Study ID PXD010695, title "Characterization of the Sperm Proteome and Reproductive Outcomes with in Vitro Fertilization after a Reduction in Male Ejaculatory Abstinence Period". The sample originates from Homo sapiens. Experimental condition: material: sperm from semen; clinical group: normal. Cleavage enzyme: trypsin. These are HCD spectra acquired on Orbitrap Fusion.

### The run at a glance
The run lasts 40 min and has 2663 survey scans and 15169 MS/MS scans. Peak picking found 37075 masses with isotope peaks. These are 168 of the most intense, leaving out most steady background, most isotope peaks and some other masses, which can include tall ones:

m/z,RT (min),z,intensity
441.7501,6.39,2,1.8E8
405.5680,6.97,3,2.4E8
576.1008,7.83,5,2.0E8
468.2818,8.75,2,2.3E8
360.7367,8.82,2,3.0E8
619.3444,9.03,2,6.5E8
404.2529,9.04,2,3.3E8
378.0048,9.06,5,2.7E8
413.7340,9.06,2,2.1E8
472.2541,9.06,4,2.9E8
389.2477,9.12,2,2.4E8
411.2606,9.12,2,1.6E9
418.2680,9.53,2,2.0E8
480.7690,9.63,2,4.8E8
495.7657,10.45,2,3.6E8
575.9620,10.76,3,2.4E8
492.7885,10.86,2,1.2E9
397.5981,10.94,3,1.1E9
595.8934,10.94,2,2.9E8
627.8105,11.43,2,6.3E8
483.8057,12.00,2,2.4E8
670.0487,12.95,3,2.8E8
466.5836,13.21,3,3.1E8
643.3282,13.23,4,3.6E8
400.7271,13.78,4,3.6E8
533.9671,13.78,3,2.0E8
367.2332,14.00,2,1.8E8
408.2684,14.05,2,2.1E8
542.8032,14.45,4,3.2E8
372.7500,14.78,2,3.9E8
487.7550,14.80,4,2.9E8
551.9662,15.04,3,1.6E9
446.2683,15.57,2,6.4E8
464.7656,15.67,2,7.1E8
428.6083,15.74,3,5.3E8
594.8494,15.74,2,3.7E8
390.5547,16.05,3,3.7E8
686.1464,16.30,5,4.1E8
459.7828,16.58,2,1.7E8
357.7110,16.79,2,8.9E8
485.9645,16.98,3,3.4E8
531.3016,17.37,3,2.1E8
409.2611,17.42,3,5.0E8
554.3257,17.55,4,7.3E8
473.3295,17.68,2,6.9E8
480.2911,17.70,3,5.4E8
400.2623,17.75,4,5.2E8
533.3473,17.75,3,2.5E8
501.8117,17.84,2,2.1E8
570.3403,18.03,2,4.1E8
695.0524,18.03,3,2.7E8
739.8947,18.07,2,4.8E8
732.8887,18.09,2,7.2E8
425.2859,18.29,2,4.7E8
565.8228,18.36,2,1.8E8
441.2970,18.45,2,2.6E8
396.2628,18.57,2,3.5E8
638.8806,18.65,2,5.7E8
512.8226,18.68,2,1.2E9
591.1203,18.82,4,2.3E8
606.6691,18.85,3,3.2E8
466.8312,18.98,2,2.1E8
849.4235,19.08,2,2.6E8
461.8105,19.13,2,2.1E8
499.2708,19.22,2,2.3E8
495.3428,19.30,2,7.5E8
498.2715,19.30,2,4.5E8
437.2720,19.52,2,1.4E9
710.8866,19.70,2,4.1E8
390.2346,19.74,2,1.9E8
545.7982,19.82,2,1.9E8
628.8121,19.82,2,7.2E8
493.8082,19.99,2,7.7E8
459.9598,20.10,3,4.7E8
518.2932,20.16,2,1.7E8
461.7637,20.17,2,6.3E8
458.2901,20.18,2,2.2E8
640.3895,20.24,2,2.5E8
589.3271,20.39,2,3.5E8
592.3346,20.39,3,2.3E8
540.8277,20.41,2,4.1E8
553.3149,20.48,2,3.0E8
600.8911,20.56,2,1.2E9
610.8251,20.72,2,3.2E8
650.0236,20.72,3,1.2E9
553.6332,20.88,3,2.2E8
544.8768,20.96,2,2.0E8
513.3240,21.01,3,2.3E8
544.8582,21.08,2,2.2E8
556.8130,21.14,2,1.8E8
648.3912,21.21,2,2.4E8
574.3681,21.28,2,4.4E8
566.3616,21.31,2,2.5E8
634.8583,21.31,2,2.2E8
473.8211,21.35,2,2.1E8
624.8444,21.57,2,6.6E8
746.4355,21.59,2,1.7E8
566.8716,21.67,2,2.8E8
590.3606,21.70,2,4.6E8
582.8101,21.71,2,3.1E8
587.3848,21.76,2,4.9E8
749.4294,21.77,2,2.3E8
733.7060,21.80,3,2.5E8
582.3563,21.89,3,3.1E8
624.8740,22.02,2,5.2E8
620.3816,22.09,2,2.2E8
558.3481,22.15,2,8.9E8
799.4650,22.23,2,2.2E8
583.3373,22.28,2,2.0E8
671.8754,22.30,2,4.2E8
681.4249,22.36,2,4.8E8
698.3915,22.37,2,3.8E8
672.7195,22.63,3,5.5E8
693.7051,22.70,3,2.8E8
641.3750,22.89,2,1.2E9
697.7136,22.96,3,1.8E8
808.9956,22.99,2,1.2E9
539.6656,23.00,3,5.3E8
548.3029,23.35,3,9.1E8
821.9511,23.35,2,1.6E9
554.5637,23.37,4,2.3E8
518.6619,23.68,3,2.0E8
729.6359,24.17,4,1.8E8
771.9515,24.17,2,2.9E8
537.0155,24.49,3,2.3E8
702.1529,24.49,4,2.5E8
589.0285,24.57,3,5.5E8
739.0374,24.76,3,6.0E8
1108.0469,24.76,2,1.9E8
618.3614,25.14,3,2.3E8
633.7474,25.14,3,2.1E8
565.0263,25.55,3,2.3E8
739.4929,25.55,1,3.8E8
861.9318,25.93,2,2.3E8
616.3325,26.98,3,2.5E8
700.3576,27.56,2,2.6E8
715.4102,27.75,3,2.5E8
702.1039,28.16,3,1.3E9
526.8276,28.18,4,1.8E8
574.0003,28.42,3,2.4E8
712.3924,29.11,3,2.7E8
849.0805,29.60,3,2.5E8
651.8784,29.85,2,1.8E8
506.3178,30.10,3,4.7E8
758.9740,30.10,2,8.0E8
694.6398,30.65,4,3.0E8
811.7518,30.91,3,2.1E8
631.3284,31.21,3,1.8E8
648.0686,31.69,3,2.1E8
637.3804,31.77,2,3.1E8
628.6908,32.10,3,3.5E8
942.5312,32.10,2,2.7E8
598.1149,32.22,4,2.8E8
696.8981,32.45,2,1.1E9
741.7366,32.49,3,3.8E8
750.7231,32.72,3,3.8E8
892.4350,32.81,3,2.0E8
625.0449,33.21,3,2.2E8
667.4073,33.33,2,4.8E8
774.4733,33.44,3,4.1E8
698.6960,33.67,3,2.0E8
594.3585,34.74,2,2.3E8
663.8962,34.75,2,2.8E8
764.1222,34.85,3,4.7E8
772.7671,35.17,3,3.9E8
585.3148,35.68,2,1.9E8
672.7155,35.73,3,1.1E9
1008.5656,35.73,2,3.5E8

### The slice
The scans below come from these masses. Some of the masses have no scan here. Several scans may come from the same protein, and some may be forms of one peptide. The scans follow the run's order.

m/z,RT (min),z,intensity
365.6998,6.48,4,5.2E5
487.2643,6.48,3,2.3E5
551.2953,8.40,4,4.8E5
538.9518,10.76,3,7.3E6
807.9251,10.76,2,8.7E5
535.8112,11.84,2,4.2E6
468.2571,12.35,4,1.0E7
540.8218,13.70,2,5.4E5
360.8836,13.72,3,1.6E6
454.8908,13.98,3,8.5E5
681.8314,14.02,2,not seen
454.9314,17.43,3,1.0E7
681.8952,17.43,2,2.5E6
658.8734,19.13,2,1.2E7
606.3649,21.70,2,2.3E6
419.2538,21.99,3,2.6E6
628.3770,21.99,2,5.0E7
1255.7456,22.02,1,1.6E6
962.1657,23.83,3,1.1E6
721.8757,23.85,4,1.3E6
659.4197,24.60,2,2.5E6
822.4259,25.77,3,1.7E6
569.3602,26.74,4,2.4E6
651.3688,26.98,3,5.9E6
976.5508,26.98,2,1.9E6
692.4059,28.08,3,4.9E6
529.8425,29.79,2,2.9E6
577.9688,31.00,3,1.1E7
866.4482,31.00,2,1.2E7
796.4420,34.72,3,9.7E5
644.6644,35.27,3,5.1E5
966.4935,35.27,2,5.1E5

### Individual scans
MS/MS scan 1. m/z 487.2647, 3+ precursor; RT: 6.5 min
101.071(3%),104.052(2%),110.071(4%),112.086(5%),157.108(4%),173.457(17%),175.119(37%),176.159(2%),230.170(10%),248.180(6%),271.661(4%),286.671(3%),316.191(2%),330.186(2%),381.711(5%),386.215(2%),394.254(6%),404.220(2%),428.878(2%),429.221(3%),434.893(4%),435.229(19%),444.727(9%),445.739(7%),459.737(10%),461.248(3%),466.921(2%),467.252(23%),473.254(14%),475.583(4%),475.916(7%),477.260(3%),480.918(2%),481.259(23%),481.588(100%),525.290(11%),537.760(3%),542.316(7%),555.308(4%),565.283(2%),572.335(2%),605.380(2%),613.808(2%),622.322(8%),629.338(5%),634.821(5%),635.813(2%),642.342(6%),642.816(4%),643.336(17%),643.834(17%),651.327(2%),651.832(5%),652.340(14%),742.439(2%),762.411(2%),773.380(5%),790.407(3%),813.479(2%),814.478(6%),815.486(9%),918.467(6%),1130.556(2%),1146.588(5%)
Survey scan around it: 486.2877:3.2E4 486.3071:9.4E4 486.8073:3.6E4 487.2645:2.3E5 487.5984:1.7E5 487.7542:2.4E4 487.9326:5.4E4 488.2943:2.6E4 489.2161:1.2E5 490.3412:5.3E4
Proposed sequence: (tmt)-RGESMQPNRR (99%)
Protein: Eukaryotic translation initiation factor 3 subunit G (EIF3G, O75821)
Fragment ions: y1 = 175.119 | y4 = 542.316 | y4++ = 271.661 | y7++ = 444.727 | y9++ = 537.760 | b3 = 572.335 | b3++ = 286.671 | b4++ = 330.186 | b5 = 790.407 | b6 = 918.467 | b6++ = 459.737 | b8++ = 565.283 | b9++ = 643.336 | y1-H2O = 157.108 | y4-NH3 = 525.290 | b3-NH3 = 555.308 | b4-NH3 = 642.342 | b5-NH3 = 773.380 | b9-NH3++ = 634.821 | a5 = 762.411 | precursor-H2O+++ = 481.259 | precursor-NH3+++ = 481.588 | imm(Q) = 101.071 | imm(M) = 104.052 | imm(R-NH3) = 112.086 | tag ion = 230.170 | b9++ isotope = 643.834

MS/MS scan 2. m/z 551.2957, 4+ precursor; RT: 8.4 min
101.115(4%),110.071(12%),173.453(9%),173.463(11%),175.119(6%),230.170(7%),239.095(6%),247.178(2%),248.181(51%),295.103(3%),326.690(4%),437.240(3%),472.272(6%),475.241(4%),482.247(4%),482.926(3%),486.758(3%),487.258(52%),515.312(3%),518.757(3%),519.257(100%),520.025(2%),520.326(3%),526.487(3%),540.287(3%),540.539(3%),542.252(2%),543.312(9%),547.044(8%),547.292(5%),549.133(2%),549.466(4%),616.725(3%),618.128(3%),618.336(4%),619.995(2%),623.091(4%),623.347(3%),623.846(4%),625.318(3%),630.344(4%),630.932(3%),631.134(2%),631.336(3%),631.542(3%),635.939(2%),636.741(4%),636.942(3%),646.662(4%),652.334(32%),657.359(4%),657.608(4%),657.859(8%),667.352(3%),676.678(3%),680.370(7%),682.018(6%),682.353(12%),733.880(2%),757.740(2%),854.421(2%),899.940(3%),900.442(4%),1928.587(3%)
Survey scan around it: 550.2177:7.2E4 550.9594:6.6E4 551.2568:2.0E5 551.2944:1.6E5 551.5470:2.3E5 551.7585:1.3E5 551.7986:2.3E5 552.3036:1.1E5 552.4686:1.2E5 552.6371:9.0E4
Proposed sequence: no peptide assigned

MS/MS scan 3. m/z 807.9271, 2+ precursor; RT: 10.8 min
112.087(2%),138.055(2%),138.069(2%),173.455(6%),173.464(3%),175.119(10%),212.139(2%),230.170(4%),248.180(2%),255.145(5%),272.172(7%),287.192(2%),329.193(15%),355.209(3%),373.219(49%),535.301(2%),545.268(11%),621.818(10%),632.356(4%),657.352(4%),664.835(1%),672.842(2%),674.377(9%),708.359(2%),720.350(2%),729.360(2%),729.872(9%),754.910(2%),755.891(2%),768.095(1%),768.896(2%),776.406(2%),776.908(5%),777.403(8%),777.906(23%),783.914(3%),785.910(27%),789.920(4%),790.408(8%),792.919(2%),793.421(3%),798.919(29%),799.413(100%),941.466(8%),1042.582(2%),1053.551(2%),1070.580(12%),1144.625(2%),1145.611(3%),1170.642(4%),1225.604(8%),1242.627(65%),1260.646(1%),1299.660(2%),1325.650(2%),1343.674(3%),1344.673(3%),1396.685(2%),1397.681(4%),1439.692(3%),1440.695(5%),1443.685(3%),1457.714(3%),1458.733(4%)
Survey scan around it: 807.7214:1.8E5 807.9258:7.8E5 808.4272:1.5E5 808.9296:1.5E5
Proposed sequence: (tmt)-GSGSRPGIEGDTPR (90%)
Protein: Isoform LCRMP-4 of Dihydropyrimidinase-related protein 3 (DPYSL3, Q14195-2)
Fragment ions: y1 = 175.119 | y2 = 272.172 | y3 = 373.219 | y5 = 545.268 | y9 = 941.466 | y13++ = 664.835 | b1 = 287.192 | b5 = 674.377 | b9 = 1070.580 | b11 = 1242.627 | b11++ = 621.818 | b12 = 1343.674 | y2-NH3 = 255.145 | y3-H2O = 355.209 | b5-NH3 = 657.352 | b9-NH3 = 1053.551 | b11-NH3 = 1225.604 | a9 = 1042.582 | precursor-H2O++ = 798.919 | precursor-NH3++ = 799.413 | imm(R-NH3) = 112.087 | tag ion = 230.170 | b12 isotope = 1344.673

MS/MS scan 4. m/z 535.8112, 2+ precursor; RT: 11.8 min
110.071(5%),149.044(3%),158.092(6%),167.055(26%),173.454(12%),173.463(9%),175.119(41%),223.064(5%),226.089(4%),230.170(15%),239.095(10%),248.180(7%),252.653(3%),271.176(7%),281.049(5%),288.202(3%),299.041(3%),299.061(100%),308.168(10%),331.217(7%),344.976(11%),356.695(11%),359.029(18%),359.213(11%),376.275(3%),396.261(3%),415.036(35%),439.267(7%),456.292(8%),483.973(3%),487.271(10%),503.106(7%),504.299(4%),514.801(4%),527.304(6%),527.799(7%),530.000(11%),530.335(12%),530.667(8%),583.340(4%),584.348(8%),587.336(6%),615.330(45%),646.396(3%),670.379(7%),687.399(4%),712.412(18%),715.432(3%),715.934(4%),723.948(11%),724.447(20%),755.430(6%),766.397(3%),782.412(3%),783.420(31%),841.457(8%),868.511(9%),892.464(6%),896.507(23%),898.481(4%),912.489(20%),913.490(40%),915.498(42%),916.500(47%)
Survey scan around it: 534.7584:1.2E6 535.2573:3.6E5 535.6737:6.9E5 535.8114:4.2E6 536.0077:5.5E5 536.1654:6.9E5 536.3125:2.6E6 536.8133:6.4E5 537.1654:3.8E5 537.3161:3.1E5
Proposed sequence: (tmt)-EQQPALR (98%)
Protein: Dipeptidyl peptidase 2 (DPP7, Q9UHL4)
Fragment ions: y1 = 175.119 | y2 = 288.202 | y4 = 456.292 | y5 = 584.348 | y6 = 712.412 | b1 = 359.213 | b2 = 487.271 | b3 = 615.330 | b5 = 783.420 | b6 = 896.507 | y1-NH3 = 158.092 | y2-NH3 = 271.176 | y4-NH3 = 439.267 | b5-NH3 = 766.397 | a1 = 331.217 | a3 = 587.336 | a5 = 755.430 | a6 = 868.511 | tag ion = 230.170

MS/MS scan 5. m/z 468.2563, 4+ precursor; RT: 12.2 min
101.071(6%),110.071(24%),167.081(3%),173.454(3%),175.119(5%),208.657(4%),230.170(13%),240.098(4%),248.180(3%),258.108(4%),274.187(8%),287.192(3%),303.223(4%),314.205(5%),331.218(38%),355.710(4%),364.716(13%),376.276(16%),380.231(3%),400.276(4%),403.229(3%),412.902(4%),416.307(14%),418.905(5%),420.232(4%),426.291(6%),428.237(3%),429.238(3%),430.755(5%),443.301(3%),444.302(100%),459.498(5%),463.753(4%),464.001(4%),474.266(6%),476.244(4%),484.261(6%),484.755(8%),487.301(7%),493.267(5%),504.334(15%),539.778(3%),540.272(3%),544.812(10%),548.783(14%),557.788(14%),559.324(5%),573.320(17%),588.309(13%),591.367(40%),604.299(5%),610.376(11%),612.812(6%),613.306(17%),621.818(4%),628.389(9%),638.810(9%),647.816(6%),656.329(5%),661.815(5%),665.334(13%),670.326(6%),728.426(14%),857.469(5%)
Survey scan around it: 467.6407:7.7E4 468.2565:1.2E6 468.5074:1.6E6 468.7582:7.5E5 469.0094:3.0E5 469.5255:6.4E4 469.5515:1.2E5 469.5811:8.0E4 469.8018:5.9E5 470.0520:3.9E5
Proposed sequence: no reliable match

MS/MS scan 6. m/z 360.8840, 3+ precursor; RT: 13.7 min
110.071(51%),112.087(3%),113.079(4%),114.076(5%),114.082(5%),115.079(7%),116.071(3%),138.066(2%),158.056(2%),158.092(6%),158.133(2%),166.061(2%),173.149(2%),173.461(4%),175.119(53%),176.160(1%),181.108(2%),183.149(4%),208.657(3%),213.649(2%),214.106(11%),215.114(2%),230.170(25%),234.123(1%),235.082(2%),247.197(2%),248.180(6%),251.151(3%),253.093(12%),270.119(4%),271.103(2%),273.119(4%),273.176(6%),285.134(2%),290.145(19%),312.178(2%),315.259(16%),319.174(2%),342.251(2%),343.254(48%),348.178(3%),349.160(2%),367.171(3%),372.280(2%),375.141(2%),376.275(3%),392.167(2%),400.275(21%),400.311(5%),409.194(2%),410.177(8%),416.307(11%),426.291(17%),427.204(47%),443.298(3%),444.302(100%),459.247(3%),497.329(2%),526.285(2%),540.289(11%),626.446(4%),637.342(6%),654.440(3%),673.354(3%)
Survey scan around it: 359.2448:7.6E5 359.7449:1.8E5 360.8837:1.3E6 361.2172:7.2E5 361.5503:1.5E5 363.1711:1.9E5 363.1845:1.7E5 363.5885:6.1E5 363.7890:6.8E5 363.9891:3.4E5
Proposed sequence: (tmt)-LTPIHDR (99%)
Protein: Proteasome subunit beta type-6 (PSMB6, P28072)
Fragment ions: y1 = 175.119 | y2 = 290.145 | y3 = 427.204 | y3++ = 214.106 | y4 = 540.289 | y5 = 637.342 | y5++ = 319.174 | b1 = 343.254 | b2 = 444.302 | b4 = 654.440 | y1-NH3 = 158.092 | y2-NH3 = 273.119 | y3-H2O = 409.194 | y3-NH3 = 410.177 | b2-H2O = 426.291 | a1 = 315.259 | a2 = 416.307 | a4 = 626.446 | int IH = 251.151 | int HD = 253.093 | imm(H) = 110.071 | imm(R-NH3) = 112.087 | tag ion = 230.170

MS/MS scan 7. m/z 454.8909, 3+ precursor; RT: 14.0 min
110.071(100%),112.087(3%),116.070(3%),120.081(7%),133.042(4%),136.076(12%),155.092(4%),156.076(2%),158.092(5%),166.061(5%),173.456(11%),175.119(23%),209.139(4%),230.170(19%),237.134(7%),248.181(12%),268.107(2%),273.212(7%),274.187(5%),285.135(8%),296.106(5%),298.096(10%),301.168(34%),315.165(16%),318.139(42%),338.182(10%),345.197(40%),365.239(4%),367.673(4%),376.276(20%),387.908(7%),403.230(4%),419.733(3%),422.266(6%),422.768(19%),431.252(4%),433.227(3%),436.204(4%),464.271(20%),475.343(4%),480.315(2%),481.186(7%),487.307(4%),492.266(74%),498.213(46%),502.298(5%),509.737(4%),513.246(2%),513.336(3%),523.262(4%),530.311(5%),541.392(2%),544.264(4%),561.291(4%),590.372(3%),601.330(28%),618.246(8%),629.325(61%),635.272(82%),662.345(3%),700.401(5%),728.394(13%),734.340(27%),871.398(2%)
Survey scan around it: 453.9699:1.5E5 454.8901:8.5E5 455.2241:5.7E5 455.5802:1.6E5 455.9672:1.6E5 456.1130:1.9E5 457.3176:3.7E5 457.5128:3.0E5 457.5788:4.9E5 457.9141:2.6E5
Proposed sequence: (tmt)-DFHVHC(cam)YR (99%)
Protein: Lipoma-preferred partner (LPP, Q93052)
Fragment ions: y1 = 175.119 | y2 = 338.182 | y3 = 498.213 | y4 = 635.272 | y4++ = 318.139 | y5 = 734.340 | y5++ = 367.673 | y6 = 871.398 | y6++ = 436.204 | y7++ = 509.737 | b1 = 345.197 | b2 = 492.266 | b3 = 629.325 | b3++ = 315.165 | b4 = 728.394 | b5++ = 433.227 | b6++ = 513.246 | y1-NH3 = 158.092 | y3-NH3 = 481.186 | y4-NH3 = 618.246 | a2 = 464.271 | a3 = 601.330 | a4 = 700.401 | int HV-CO = 209.139 | int HV = 237.134 | int FH = 285.135 | int HC(cam) = 298.096 | imm(H) = 110.071 | imm(R-NH3) = 112.087 | imm(F) = 120.081 | imm(C(cam)) = 133.042 | imm(Y) = 136.076 | tag ion = 230.170

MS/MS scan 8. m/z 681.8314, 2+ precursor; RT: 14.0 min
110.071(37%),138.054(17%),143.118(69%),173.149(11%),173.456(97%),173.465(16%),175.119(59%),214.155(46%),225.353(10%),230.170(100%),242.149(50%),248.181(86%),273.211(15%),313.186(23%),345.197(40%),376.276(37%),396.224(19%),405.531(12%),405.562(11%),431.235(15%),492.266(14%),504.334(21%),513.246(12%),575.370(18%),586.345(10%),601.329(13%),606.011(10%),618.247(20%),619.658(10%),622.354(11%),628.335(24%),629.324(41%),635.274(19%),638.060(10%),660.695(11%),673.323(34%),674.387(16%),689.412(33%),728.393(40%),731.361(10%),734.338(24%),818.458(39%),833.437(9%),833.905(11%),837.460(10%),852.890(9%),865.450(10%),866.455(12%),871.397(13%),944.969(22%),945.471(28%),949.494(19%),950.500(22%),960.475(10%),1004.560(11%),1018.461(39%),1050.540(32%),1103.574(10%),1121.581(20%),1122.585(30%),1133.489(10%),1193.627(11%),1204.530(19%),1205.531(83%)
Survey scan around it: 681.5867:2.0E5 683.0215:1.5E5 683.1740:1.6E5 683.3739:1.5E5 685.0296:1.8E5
The same neutral mass as scan 7, at another charge and at about the same time. The peaks in common include that scan's b2, b3, b4, b6++, y1, y4, y5 and y6.
Proposed sequence: (tmt)-DFHVHC(cam)YR (99%)
Protein: Lipoma-preferred partner (LPP, Q93052)
Fragment ions: y1 = 175.119 | y4 = 635.274 | y5 = 734.338 | y6 = 871.397 | y7 = 1018.461 | b1 = 345.197 | b2 = 492.266 | b3 = 629.324 | b4 = 728.393 | b5 = 865.450 | b6++ = 513.246 | y4-NH3 = 618.247 | a3 = 601.329 | a5 = 837.460 | precursor-NH3++ = 673.323 | imm(H) = 110.071 | tag ion = 230.170

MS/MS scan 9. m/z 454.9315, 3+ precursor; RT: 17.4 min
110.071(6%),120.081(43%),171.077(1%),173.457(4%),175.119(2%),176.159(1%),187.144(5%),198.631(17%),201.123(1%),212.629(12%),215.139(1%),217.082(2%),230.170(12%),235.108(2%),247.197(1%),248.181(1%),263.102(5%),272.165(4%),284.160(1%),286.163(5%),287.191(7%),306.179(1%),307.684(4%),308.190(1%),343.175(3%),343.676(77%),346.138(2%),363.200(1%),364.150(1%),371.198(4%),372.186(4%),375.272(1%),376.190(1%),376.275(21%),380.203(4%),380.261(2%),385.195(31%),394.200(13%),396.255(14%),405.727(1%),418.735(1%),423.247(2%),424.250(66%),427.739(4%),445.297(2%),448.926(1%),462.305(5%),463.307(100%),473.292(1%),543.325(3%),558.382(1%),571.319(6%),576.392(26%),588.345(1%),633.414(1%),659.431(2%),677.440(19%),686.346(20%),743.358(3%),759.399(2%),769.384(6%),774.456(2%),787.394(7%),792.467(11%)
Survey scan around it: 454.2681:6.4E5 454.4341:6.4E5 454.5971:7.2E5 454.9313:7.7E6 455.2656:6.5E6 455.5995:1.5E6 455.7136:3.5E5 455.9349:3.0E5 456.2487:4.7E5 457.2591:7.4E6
Proposed sequence: (tmt)-GHFDTLSK(tmt) (99%)
Protein: Protein S100-A12 (S100A12, P80511)
Fragment ions: y1 = 376.275 | y2 = 463.307 | y3 = 576.392 | y4 = 677.440 | y5 = 792.467 | b1 = 287.191 | b2 = 424.250 | b2++ = 212.629 | b3 = 571.319 | b3++ = 286.163 | b4 = 686.346 | b4++ = 343.676 | b5 = 787.394 | b5++ = 394.200 | y2-H2O = 445.297 | y3-H2O = 558.382 | y4-H2O = 659.431 | y5-H2O = 774.456 | b5-H2O = 769.384 | b5-H2O++ = 385.195 | a2 = 396.255 | a3 = 543.325 | a5 = 759.399 | precursor-H2O+++ = 448.926 | int TL-CO = 187.144 | int LS = 201.123 | int TL = 215.139 | int DT = 217.082 | int FD-CO = 235.108 | int FD = 263.102 | int FDT-H2O = 346.138 | int FDT = 364.150 | imm(H) = 110.071 | imm(F) = 120.081 | tag ion = 230.170

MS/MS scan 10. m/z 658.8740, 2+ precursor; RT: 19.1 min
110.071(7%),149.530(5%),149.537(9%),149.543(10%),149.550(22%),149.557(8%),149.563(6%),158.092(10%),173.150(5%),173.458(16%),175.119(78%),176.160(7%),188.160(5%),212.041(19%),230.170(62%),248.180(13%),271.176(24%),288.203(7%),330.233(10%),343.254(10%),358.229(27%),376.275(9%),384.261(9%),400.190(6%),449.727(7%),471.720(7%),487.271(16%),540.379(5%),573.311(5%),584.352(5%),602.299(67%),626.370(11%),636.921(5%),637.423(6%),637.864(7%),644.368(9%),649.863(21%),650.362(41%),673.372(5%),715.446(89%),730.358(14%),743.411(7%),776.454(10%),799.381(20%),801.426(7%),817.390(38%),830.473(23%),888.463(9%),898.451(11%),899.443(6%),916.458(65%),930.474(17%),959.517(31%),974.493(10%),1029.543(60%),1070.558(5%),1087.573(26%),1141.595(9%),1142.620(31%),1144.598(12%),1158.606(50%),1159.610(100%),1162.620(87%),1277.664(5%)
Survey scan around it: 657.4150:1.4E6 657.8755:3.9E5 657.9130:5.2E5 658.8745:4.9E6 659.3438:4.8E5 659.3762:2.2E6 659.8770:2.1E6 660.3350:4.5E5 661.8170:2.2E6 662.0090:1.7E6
Proposed sequence: (tmt)-LSNEQEVLR (99%)
Protein: Transmembrane protein 143 (TMEM143, Q96AN5)
Fragment ions: y1 = 175.119 | y2 = 288.203 | y5 = 644.368 | y8 = 974.493 | b1 = 343.254 | b4 = 673.372 | b5 = 801.426 | b6 = 930.474 | b7 = 1029.543 | b8 = 1142.620 | y1-NH3 = 158.092 | y2-NH3 = 271.176 | precursor-H2O++ = 649.863 | precursor-NH3++ = 650.362 | tag ion = 230.170

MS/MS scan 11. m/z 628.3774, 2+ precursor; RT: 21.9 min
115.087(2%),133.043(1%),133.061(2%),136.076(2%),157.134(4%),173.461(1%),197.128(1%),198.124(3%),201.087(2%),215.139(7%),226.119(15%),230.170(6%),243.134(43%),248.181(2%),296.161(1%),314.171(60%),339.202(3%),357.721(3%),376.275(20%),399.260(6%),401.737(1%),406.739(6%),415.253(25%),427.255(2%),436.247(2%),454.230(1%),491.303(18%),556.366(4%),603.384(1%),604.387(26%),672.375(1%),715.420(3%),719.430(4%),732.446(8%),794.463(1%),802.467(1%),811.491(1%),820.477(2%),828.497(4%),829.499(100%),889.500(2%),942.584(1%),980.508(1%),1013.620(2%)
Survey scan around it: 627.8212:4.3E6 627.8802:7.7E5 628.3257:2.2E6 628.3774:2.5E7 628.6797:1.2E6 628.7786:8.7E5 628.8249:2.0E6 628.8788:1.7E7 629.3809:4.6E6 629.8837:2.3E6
Proposed sequence: IEAIPQIDK(tmt) (99%)
Protein: Glutathione S-transferase class-mu 26 kDa isozyme (P08515, Schistosoma japonicum)
Fragment ions: y1 = 376.275 | y2 = 491.303 | y3 = 604.387 | y4 = 732.446 | y5 = 829.499 | y5++ = 415.253 | y6 = 942.584 | y7 = 1013.620 | b2 = 243.134 | b3 = 314.171 | b4 = 427.255 | y4-NH3 = 715.420 | y4-H2O++ = 357.721 | y5-H2O = 811.491 | y5-NH3++ = 406.739 | b3-H2O = 296.161 | a2 = 215.139 | a4 = 399.260 | int PQ-CO = 198.124 | int EA = 201.087 | int PQ = 226.119 | int IPQ = 339.202 | int PQID = 454.230 | tag ion = 230.170

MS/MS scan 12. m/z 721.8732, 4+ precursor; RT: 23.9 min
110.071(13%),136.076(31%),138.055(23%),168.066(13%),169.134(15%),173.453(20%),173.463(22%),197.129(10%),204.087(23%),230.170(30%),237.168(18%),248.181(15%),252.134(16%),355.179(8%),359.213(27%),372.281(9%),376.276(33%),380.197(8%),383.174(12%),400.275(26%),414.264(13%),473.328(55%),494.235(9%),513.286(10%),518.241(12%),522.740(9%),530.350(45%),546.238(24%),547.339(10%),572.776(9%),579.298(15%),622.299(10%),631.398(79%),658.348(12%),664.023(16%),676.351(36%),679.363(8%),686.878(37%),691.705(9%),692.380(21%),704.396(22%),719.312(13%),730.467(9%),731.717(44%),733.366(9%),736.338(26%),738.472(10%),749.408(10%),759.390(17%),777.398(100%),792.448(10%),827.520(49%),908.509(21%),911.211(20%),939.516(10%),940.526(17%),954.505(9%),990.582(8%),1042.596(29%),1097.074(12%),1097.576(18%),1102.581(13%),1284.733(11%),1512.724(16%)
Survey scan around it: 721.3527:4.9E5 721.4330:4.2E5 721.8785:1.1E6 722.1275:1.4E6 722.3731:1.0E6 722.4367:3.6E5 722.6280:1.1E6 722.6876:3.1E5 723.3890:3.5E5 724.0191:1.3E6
Proposed sequence: (tmt)-EPGYTPPGAGNQNPPGMYPVTGPK(tmt) (99%)
Protein: Lipoma-preferred partner (LPP, Q93052)
Fragment ions: y1 = 376.276 | y2 = 473.328 | y2++ = 237.168 | y3 = 530.350 | y4 = 631.398 | y5 = 730.467 | y6 = 827.520 | y6++ = 414.264 | y7 = 990.582 | y11++ = 686.878 | b1 = 359.213 | b3 = 513.286 | b4 = 676.351 | b5 = 777.398 | b13 = 1512.724 | b5-H2O = 759.390 | a5 = 749.408 | int PV-CO = 169.134 | int PV = 197.129 | int PPG = 252.134 | int PPGM = 383.174 | int PPGAGN = 494.235 | int PPGMY = 546.238 | imm(Y) = 136.076 | tag ion = 230.170

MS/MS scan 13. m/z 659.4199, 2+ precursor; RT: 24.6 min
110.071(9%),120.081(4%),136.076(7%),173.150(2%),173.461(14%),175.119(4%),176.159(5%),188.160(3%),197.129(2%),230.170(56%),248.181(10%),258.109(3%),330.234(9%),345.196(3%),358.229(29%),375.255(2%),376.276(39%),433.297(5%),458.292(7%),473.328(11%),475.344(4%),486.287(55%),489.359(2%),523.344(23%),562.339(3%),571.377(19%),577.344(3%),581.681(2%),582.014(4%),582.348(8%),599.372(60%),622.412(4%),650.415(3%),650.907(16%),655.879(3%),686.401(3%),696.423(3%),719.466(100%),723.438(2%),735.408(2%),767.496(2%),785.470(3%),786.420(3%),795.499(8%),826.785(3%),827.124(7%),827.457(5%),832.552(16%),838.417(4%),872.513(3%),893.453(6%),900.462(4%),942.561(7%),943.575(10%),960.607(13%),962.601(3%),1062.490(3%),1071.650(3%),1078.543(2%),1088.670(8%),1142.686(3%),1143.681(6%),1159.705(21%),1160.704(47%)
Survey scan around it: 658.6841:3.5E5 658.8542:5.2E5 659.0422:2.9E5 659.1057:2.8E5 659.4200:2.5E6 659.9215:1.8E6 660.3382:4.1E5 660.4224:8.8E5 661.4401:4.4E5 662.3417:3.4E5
Proposed sequence: (tmt)-QQLPVFK(tmt) (95%)
Protein: ATP-dependent RNA helicase DHX29 (DHX29, Q7Z478) (or a close relative)
Fragment ions: y1 = 376.276 | y2 = 523.344 | y3 = 622.412 | y4 = 719.466 | y5 = 832.552 | y6 = 960.607 | b1 = 358.229 | b2 = 486.287 | b3 = 599.372 | b4 = 696.423 | b5 = 795.499 | b6 = 942.561 | y6-NH3 = 943.575 | b3-NH3 = 582.348 | a1 = 330.234 | a2 = 458.292 | a3 = 571.377 | a5 = 767.496 | precursor-H2O++ = 650.415 | precursor-NH3++ = 650.907 | int PV = 197.129 | imm(F) = 120.081 | tag ion = 230.170

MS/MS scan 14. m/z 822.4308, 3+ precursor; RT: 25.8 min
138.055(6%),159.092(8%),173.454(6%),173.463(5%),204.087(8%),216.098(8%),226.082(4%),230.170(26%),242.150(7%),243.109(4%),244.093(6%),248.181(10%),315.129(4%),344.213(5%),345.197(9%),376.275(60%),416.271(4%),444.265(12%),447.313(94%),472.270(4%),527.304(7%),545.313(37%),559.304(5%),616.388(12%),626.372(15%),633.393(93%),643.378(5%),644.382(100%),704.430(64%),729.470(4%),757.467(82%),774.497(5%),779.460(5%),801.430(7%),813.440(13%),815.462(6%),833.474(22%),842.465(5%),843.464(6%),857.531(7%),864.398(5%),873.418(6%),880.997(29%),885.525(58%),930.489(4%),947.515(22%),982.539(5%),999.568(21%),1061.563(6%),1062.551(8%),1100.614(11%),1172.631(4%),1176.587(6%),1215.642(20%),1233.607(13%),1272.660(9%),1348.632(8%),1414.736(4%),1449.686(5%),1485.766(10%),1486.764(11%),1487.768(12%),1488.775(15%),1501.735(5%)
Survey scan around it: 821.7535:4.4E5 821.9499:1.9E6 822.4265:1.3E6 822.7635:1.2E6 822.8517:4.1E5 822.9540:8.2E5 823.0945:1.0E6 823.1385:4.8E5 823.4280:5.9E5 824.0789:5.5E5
Proposed sequence: no confident match

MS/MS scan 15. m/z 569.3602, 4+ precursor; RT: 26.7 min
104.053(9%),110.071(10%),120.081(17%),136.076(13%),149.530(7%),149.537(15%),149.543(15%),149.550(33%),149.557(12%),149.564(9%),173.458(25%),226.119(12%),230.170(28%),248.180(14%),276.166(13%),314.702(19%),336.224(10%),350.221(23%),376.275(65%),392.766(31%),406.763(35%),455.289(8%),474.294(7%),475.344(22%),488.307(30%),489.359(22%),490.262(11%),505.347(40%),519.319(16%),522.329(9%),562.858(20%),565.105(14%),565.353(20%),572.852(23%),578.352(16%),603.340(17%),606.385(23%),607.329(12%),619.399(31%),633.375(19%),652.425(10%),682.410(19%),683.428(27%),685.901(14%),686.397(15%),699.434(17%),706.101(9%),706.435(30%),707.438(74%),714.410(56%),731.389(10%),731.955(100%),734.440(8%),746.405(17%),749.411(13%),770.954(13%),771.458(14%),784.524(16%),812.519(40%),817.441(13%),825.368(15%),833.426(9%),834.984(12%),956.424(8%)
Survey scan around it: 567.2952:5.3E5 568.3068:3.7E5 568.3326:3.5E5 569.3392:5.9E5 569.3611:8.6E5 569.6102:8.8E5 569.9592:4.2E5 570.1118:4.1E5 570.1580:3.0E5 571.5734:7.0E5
Proposed sequence: (tmt)-RIEAIPQIDK(tmt)YLK(tmt) (99%)
Protein: Glutathione S-transferase class-mu 26 kDa isozyme (P08515, Schistosoma japonicum)
Fragment ions: y1 = 376.275 | y2 = 489.359 | y3 = 652.425 | y4++ = 505.347 | y5++ = 562.858 | y6++ = 619.399 | y7++ = 683.428 | y8++ = 731.955 | y8+++ = 488.307 | b3++ = 314.702 | b4 = 699.434 | b4++ = 350.221 | b5 = 812.519 | b5++ = 406.763 | b6++ = 455.289 | b7++ = 519.319 | b9++ = 633.375 | b4-NH3 = 682.410 | a5 = 784.524 | precursor-NH3++++ = 565.105 | int PQ = 226.119 | imm(Y) = 136.076 | tag ion = 230.170 | precursor-NH3++++ isotope = 565.353

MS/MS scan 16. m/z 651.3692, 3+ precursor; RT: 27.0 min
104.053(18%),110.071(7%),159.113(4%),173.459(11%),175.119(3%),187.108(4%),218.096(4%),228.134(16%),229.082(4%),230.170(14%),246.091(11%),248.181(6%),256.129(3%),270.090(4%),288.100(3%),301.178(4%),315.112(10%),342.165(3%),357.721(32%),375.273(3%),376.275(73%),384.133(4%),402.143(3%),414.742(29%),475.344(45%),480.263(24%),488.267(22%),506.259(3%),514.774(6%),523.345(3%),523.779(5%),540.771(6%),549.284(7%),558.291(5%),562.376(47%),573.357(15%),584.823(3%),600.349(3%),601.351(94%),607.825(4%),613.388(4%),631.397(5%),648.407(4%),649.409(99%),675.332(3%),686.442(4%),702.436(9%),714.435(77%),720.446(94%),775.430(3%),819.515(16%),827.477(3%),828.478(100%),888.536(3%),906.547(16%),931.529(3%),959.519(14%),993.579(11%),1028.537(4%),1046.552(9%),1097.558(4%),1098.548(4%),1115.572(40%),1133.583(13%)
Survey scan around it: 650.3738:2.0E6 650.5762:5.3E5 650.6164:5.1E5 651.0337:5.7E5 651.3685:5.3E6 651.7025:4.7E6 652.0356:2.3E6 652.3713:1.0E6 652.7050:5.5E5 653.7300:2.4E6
Proposed sequence: (tmt)-SGNIINMSSVASSVK(tmt) (99%)
Protein: Dehydrogenase/reductase SDR family member 6 (BDH2, Q9BUT1)
Fragment ions: y1 = 376.275 | y2 = 475.344 | y3 = 562.376 | y4 = 649.409 | y5 = 720.446 | y6 = 819.515 | y7 = 906.547 | y8 = 993.579 | b3 = 488.267 | b4 = 601.351 | b5 = 714.435 | b6 = 828.478 | b7 = 959.519 | b8 = 1046.552 | b9 = 1133.583 | y4-H2O = 631.397 | y5-H2O = 702.436 | y7-H2O = 888.536 | b8-H2O = 1028.537 | b9-H2O = 1115.572 | a4 = 573.357 | a5 = 686.442 | a7 = 931.529 | int SV-CO = 159.113 | int SV = 187.108 | int NM-CO = 218.096 | int NI = 228.134 | int NM = 246.091 | imm(M) = 104.053 | tag ion = 230.170

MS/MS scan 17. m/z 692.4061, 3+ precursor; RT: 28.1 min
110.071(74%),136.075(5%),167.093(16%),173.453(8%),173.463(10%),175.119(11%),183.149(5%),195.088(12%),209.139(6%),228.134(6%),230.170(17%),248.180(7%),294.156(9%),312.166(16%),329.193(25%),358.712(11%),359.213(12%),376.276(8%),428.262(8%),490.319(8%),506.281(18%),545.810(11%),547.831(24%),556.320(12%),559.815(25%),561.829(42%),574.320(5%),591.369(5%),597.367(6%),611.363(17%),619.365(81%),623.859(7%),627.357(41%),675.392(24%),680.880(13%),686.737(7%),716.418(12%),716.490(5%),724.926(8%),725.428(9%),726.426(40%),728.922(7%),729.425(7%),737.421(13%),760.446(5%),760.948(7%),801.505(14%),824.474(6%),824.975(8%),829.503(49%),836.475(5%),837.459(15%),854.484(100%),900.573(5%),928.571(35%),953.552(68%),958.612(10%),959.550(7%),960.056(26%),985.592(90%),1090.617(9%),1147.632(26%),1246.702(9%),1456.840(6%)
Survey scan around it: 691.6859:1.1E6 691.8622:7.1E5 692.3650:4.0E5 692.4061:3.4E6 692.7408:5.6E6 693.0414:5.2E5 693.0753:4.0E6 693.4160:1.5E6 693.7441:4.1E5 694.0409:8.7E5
Proposed sequence: (tmt)-EFLPIVGHVQVAQVPGR (99%)
Protein: Putative hydroxypyruvate isomerase (HYI, Q5T013)
Fragment ions: y1 = 175.119 | y3 = 329.193 | y4 = 428.262 | y5 = 556.320 | y6 = 627.357 | y7 = 726.426 | y8 = 854.484 | y9 = 953.552 | y10 = 1090.617 | y10++ = 545.810 | y11 = 1147.632 | y11++ = 574.320 | y12 = 1246.702 | y12++ = 623.859 | y14 = 1456.840 | y14++ = 728.922 | b1 = 359.213 | b2 = 506.281 | b3 = 619.365 | b4 = 716.418 | b5 = 829.503 | b6 = 928.571 | b7 = 985.592 | b8++ = 561.829 | b9++ = 611.363 | b10++ = 675.392 | b11++ = 724.926 | b12++ = 760.446 | b13++ = 824.474 | y3-NH3 = 312.166 | y8-NH3 = 837.459 | a3 = 591.369 | a5 = 801.505 | a6 = 900.573 | int GH-CO = 167.093 | int GH = 195.088 | int VQ = 228.134 | int VGH = 294.156 | imm(H) = 110.071 | tag ion = 230.170 | b11++ isotope = 725.428 | y14++ isotope = 729.425 | b12++ isotope = 760.948 | b13++ isotope = 824.975

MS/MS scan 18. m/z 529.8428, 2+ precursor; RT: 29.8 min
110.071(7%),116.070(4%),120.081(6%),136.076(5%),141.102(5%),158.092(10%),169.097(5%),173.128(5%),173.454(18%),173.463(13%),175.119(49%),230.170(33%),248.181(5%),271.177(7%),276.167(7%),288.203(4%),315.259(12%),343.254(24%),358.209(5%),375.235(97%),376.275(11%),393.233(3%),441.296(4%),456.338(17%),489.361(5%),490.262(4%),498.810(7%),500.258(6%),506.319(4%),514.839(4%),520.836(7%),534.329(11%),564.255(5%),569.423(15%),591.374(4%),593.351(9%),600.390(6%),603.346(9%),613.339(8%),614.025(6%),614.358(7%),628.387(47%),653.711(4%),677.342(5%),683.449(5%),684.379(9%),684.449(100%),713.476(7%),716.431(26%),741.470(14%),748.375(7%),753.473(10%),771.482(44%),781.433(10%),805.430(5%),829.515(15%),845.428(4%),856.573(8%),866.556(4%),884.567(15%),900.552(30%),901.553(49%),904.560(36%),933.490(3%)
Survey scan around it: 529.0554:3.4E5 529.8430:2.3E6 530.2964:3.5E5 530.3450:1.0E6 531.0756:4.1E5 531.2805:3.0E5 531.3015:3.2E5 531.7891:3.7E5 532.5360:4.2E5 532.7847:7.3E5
Proposed sequence: (tmt)-LLLDSLR (99%)
Protein: Alpha-1,6-mannosyl-glycoprotein 2-beta-N-acetylglucosaminyltransferase (MGAT2, Q10469)
Fragment ions: y1 = 175.119 | y2 = 288.203 | y3 = 375.235 | y4 = 490.262 | y5 = 603.346 | y6 = 716.431 | b1 = 343.254 | b2 = 456.338 | b3 = 569.423 | b4 = 684.449 | b5 = 771.482 | b6 = 884.567 | y1-NH3 = 158.092 | y2-NH3 = 271.177 | y3-NH3 = 358.209 | b5-H2O = 753.473 | b6-H2O = 866.556 | a1 = 315.259 | a6 = 856.573 | precursor-H2O++ = 520.836 | tag ion = 230.170

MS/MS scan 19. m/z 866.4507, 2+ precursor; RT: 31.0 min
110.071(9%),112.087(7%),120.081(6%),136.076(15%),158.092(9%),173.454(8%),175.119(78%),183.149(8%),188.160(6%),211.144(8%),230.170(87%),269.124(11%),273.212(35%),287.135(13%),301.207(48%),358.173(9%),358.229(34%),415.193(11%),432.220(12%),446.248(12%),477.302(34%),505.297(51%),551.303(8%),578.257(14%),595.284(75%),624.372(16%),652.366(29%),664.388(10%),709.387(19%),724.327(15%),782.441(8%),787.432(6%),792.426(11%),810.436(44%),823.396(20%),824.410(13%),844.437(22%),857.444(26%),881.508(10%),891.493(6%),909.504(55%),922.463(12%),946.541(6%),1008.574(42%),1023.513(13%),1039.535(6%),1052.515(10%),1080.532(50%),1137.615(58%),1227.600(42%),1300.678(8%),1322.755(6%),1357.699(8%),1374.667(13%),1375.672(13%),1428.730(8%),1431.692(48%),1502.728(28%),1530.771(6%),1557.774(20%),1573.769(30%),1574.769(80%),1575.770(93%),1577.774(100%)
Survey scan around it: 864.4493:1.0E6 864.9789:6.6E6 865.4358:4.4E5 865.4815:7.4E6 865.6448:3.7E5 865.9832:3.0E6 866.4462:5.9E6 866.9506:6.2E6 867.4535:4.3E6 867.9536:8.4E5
Proposed sequence: (tmt)-AGFFGTVVEYGAER (99%)
Protein: DnaJ homolog subfamily C member 11 (DNAJC11, Q9NVH1)
Fragment ions: y1 = 175.119 | y4 = 432.220 | y5 = 595.284 | y6 = 724.327 | y7 = 823.396 | y8 = 922.463 | y9 = 1023.513 | y10 = 1080.532 | y11 = 1227.600 | y12 = 1374.667 | y13 = 1431.692 | b1 = 301.207 | b2 = 358.229 | b3 = 505.297 | b4 = 652.366 | b5 = 709.387 | b6 = 810.436 | b7 = 909.504 | b8 = 1008.574 | b9 = 1137.615 | b10 = 1300.678 | b11 = 1357.699 | b12 = 1428.730 | b13 = 1557.774 | y1-NH3 = 158.092 | y2-NH3 = 287.135 | y3-NH3 = 358.173 | y4-NH3 = 415.193 | y5-NH3 = 578.257 | b6-H2O = 792.426 | b7-H2O = 891.493 | a1 = 273.212 | a3 = 477.302 | a4 = 624.372 | a6 = 782.441 | a7 = 881.508 | precursor-H2O++ = 857.444 | imm(R-NH3) = 112.087 | imm(F) = 120.081 | imm(Y) = 136.076 | tag ion = 230.170 | y12 isotope = 1375.672

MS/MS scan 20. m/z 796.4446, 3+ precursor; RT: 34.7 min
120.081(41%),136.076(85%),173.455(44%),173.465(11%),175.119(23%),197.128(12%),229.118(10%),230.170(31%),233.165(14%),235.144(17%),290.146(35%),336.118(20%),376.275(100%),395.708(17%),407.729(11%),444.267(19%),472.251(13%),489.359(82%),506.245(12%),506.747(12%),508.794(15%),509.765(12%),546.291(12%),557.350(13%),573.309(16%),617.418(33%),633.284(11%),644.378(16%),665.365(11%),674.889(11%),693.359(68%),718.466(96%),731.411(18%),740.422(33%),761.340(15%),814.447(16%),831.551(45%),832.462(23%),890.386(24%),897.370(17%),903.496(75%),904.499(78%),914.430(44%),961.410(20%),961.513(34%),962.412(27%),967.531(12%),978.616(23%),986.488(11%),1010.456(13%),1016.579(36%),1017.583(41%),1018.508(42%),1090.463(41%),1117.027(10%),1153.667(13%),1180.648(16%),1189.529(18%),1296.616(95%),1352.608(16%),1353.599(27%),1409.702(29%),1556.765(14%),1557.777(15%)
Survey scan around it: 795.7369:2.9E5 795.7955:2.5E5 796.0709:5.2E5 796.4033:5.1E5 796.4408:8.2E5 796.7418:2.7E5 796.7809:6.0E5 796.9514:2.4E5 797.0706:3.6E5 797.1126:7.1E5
Proposed sequence: (tmt)-VDISSTEGYDLFITQLK(tmt) (99%)
Protein: Dual E2 ubiquitin-conjugating enzyme/E3 ubiquitin-protein ligase BIRC6 (BIRC6, Q9NR09)
Fragment ions: y1 = 376.275 | y2 = 489.359 | y3 = 617.418 | y4 = 718.466 | y5 = 831.551 | y6 = 978.616 | b2 = 444.267 | b3 = 557.350 | b4 = 644.378 | b5 = 731.411 | b6 = 832.462 | b7 = 961.513 | b10 = 1296.616 | b11 = 1409.702 | b12 = 1556.765 | b6-H2O = 814.447 | int DI = 229.118 | int GYD = 336.118 | imm(F) = 120.081 | imm(Y) = 136.076 | tag ion = 230.170 | b12 isotope = 1557.777
Likely co-fragmented peptide: (tmt)-DVEPEDPMFLMDPFAIHR, charge 3, m/z 796.72; its peaks: y1 = 175.119 | b3 = 573.309 | y6 = 740.422 | b6 = 914.430 | y8 = 986.488

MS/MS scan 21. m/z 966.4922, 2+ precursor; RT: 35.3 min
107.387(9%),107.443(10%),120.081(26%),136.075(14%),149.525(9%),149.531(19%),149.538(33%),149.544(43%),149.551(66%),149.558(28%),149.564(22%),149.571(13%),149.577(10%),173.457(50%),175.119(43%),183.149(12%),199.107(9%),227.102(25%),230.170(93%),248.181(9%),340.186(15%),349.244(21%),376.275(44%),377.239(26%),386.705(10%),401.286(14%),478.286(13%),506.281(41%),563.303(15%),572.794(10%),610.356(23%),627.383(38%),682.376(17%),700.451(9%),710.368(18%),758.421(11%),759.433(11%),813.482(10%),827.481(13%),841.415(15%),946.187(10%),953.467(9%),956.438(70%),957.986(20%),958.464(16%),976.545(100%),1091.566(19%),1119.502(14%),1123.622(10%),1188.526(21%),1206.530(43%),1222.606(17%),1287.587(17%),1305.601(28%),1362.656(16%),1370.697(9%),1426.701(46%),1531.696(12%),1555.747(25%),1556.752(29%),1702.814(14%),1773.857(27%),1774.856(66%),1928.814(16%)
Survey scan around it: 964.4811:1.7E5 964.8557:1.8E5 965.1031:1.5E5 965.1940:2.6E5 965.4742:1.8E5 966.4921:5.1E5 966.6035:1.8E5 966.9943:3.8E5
Proposed sequence: (tmt)-FEGFMDYSVPEILR (99%)
Protein: ATP-dependent RNA helicase DHX29 (DHX29, Q7Z478)
Fragment ions: y1 = 175.119 | y3 = 401.286 | y5 = 627.383 | y7 = 813.482 | y8 = 976.545 | y9 = 1091.566 | y10 = 1222.606 | y12 = 1426.701 | y13 = 1555.747 | b1 = 377.239 | b2 = 506.281 | b3 = 563.303 | b4 = 710.368 | b5 = 841.415 | b6 = 956.438 | b7 = 1119.502 | b8 = 1206.530 | b9 = 1305.601 | b11 = 1531.696 | y5-NH3 = 610.356 | b8-H2O = 1188.526 | b9-H2O = 1287.587 | a1 = 349.244 | a2 = 478.286 | a4 = 682.376 | precursor-NH3++ = 957.986 | int PE-CO = 199.107 | int PE = 227.102 | int PEI = 340.186 | imm(F) = 120.081 | imm(Y) = 136.075 | tag ion = 230.170 | y13 isotope = 1556.752

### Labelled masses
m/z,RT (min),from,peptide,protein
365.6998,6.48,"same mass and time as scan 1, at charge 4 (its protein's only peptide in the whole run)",(tmt)-RGESMQPNRR,EIF3G (rests on one peptide)
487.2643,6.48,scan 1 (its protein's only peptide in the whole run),(tmt)-RGESMQPNRR,EIF3G (rests on one peptide)
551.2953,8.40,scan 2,unlabelled,-
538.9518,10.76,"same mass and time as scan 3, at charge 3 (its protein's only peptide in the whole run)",(tmt)-GSGSRPGIEGDTPR,DPYSL3 (rests on one peptide)
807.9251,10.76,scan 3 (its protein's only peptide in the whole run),(tmt)-GSGSRPGIEGDTPR,DPYSL3 (rests on one peptide)
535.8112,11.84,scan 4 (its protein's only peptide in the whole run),(tmt)-EQQPALR,DPP7 (rests on one peptide)
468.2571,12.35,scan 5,unlabelled,-
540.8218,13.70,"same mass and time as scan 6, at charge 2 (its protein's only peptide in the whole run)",(tmt)-LTPIHDR,PSMB6 (rests on one peptide)
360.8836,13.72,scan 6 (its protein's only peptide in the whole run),(tmt)-LTPIHDR,PSMB6 (rests on one peptide)
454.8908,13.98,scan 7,(tmt)-DFHVHC(cam)YR,LPP
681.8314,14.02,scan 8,(tmt)-DFHVHC(cam)YR,LPP
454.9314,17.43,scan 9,(tmt)-GHFDTLSK(tmt),S100A12
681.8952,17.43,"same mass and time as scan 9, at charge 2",(tmt)-GHFDTLSK(tmt),S100A12
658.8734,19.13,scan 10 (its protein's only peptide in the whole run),(tmt)-LSNEQEVLR,TMEM143 (rests on one peptide)
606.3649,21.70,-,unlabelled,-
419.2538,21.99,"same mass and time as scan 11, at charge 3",IEAIPQIDK(tmt),Glutathione S-transferase class-mu 26 kDa isozyme (P08515)
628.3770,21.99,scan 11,IEAIPQIDK(tmt),Glutathione S-transferase class-mu 26 kDa isozyme (P08515)
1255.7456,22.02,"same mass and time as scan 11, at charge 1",IEAIPQIDK(tmt),Glutathione S-transferase class-mu 26 kDa isozyme (P08515)
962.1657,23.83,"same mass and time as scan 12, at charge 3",(tmt)-EPGYTPPGAGNQNPPGMYPVTGPK(tmt),LPP
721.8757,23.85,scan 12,(tmt)-EPGYTPPGAGNQNPPGMYPVTGPK(tmt),LPP
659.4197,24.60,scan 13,(tmt)-QQLPVFK(tmt),DHX29 (or a close relative)
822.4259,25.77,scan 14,unlabelled,-
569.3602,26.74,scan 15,(tmt)-RIEAIPQIDK(tmt)YLK(tmt),Glutathione S-transferase class-mu 26 kDa isozyme (P08515)
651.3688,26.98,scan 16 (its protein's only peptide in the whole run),(tmt)-SGNIINMSSVASSVK(tmt),BDH2 (rests on one peptide)
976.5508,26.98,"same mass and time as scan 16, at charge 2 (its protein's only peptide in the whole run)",(tmt)-SGNIINMSSVASSVK(tmt),BDH2 (rests on one peptide)
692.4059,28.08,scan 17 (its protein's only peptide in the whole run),(tmt)-EFLPIVGHVQVAQVPGR,HYI (rests on one peptide)
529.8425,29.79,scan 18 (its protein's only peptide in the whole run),(tmt)-LLLDSLR,MGAT2 (rests on one peptide)
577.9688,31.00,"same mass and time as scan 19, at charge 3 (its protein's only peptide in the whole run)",(tmt)-AGFFGTVVEYGAER,DNAJC11 (rests on one peptide)
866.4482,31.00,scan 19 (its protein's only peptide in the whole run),(tmt)-AGFFGTVVEYGAER,DNAJC11 (rests on one peptide)
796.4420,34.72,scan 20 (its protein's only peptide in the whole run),(tmt)-VDISSTEGYDLFITQLK(tmt),BIRC6 (rests on one peptide)
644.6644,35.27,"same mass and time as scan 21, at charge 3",(tmt)-FEGFMDYSVPEILR,DHX29
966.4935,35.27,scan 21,(tmt)-FEGFMDYSVPEILR,DHX29

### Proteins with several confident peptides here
- Scans 7, 8 and 12: 2 peptides of Lipoma-preferred partner (LPP, Q93052). These scans cover residues 329-352 and 561-568 of its 612 residues.
- Scans 11 and 15: 2 peptides of Glutathione S-transferase class-mu 26 kDa isozyme (P08515, Schistosoma japonicum). These scans cover residues 182-194 of its 218 residues.
- Scans 13 and 21: 2 peptides of ATP-dependent RNA helicase DHX29 (DHX29, Q7Z478). These scans cover residues 570-576 and 999-1012 of its 1369 residues. 1 of the peptides could also come from a close relative.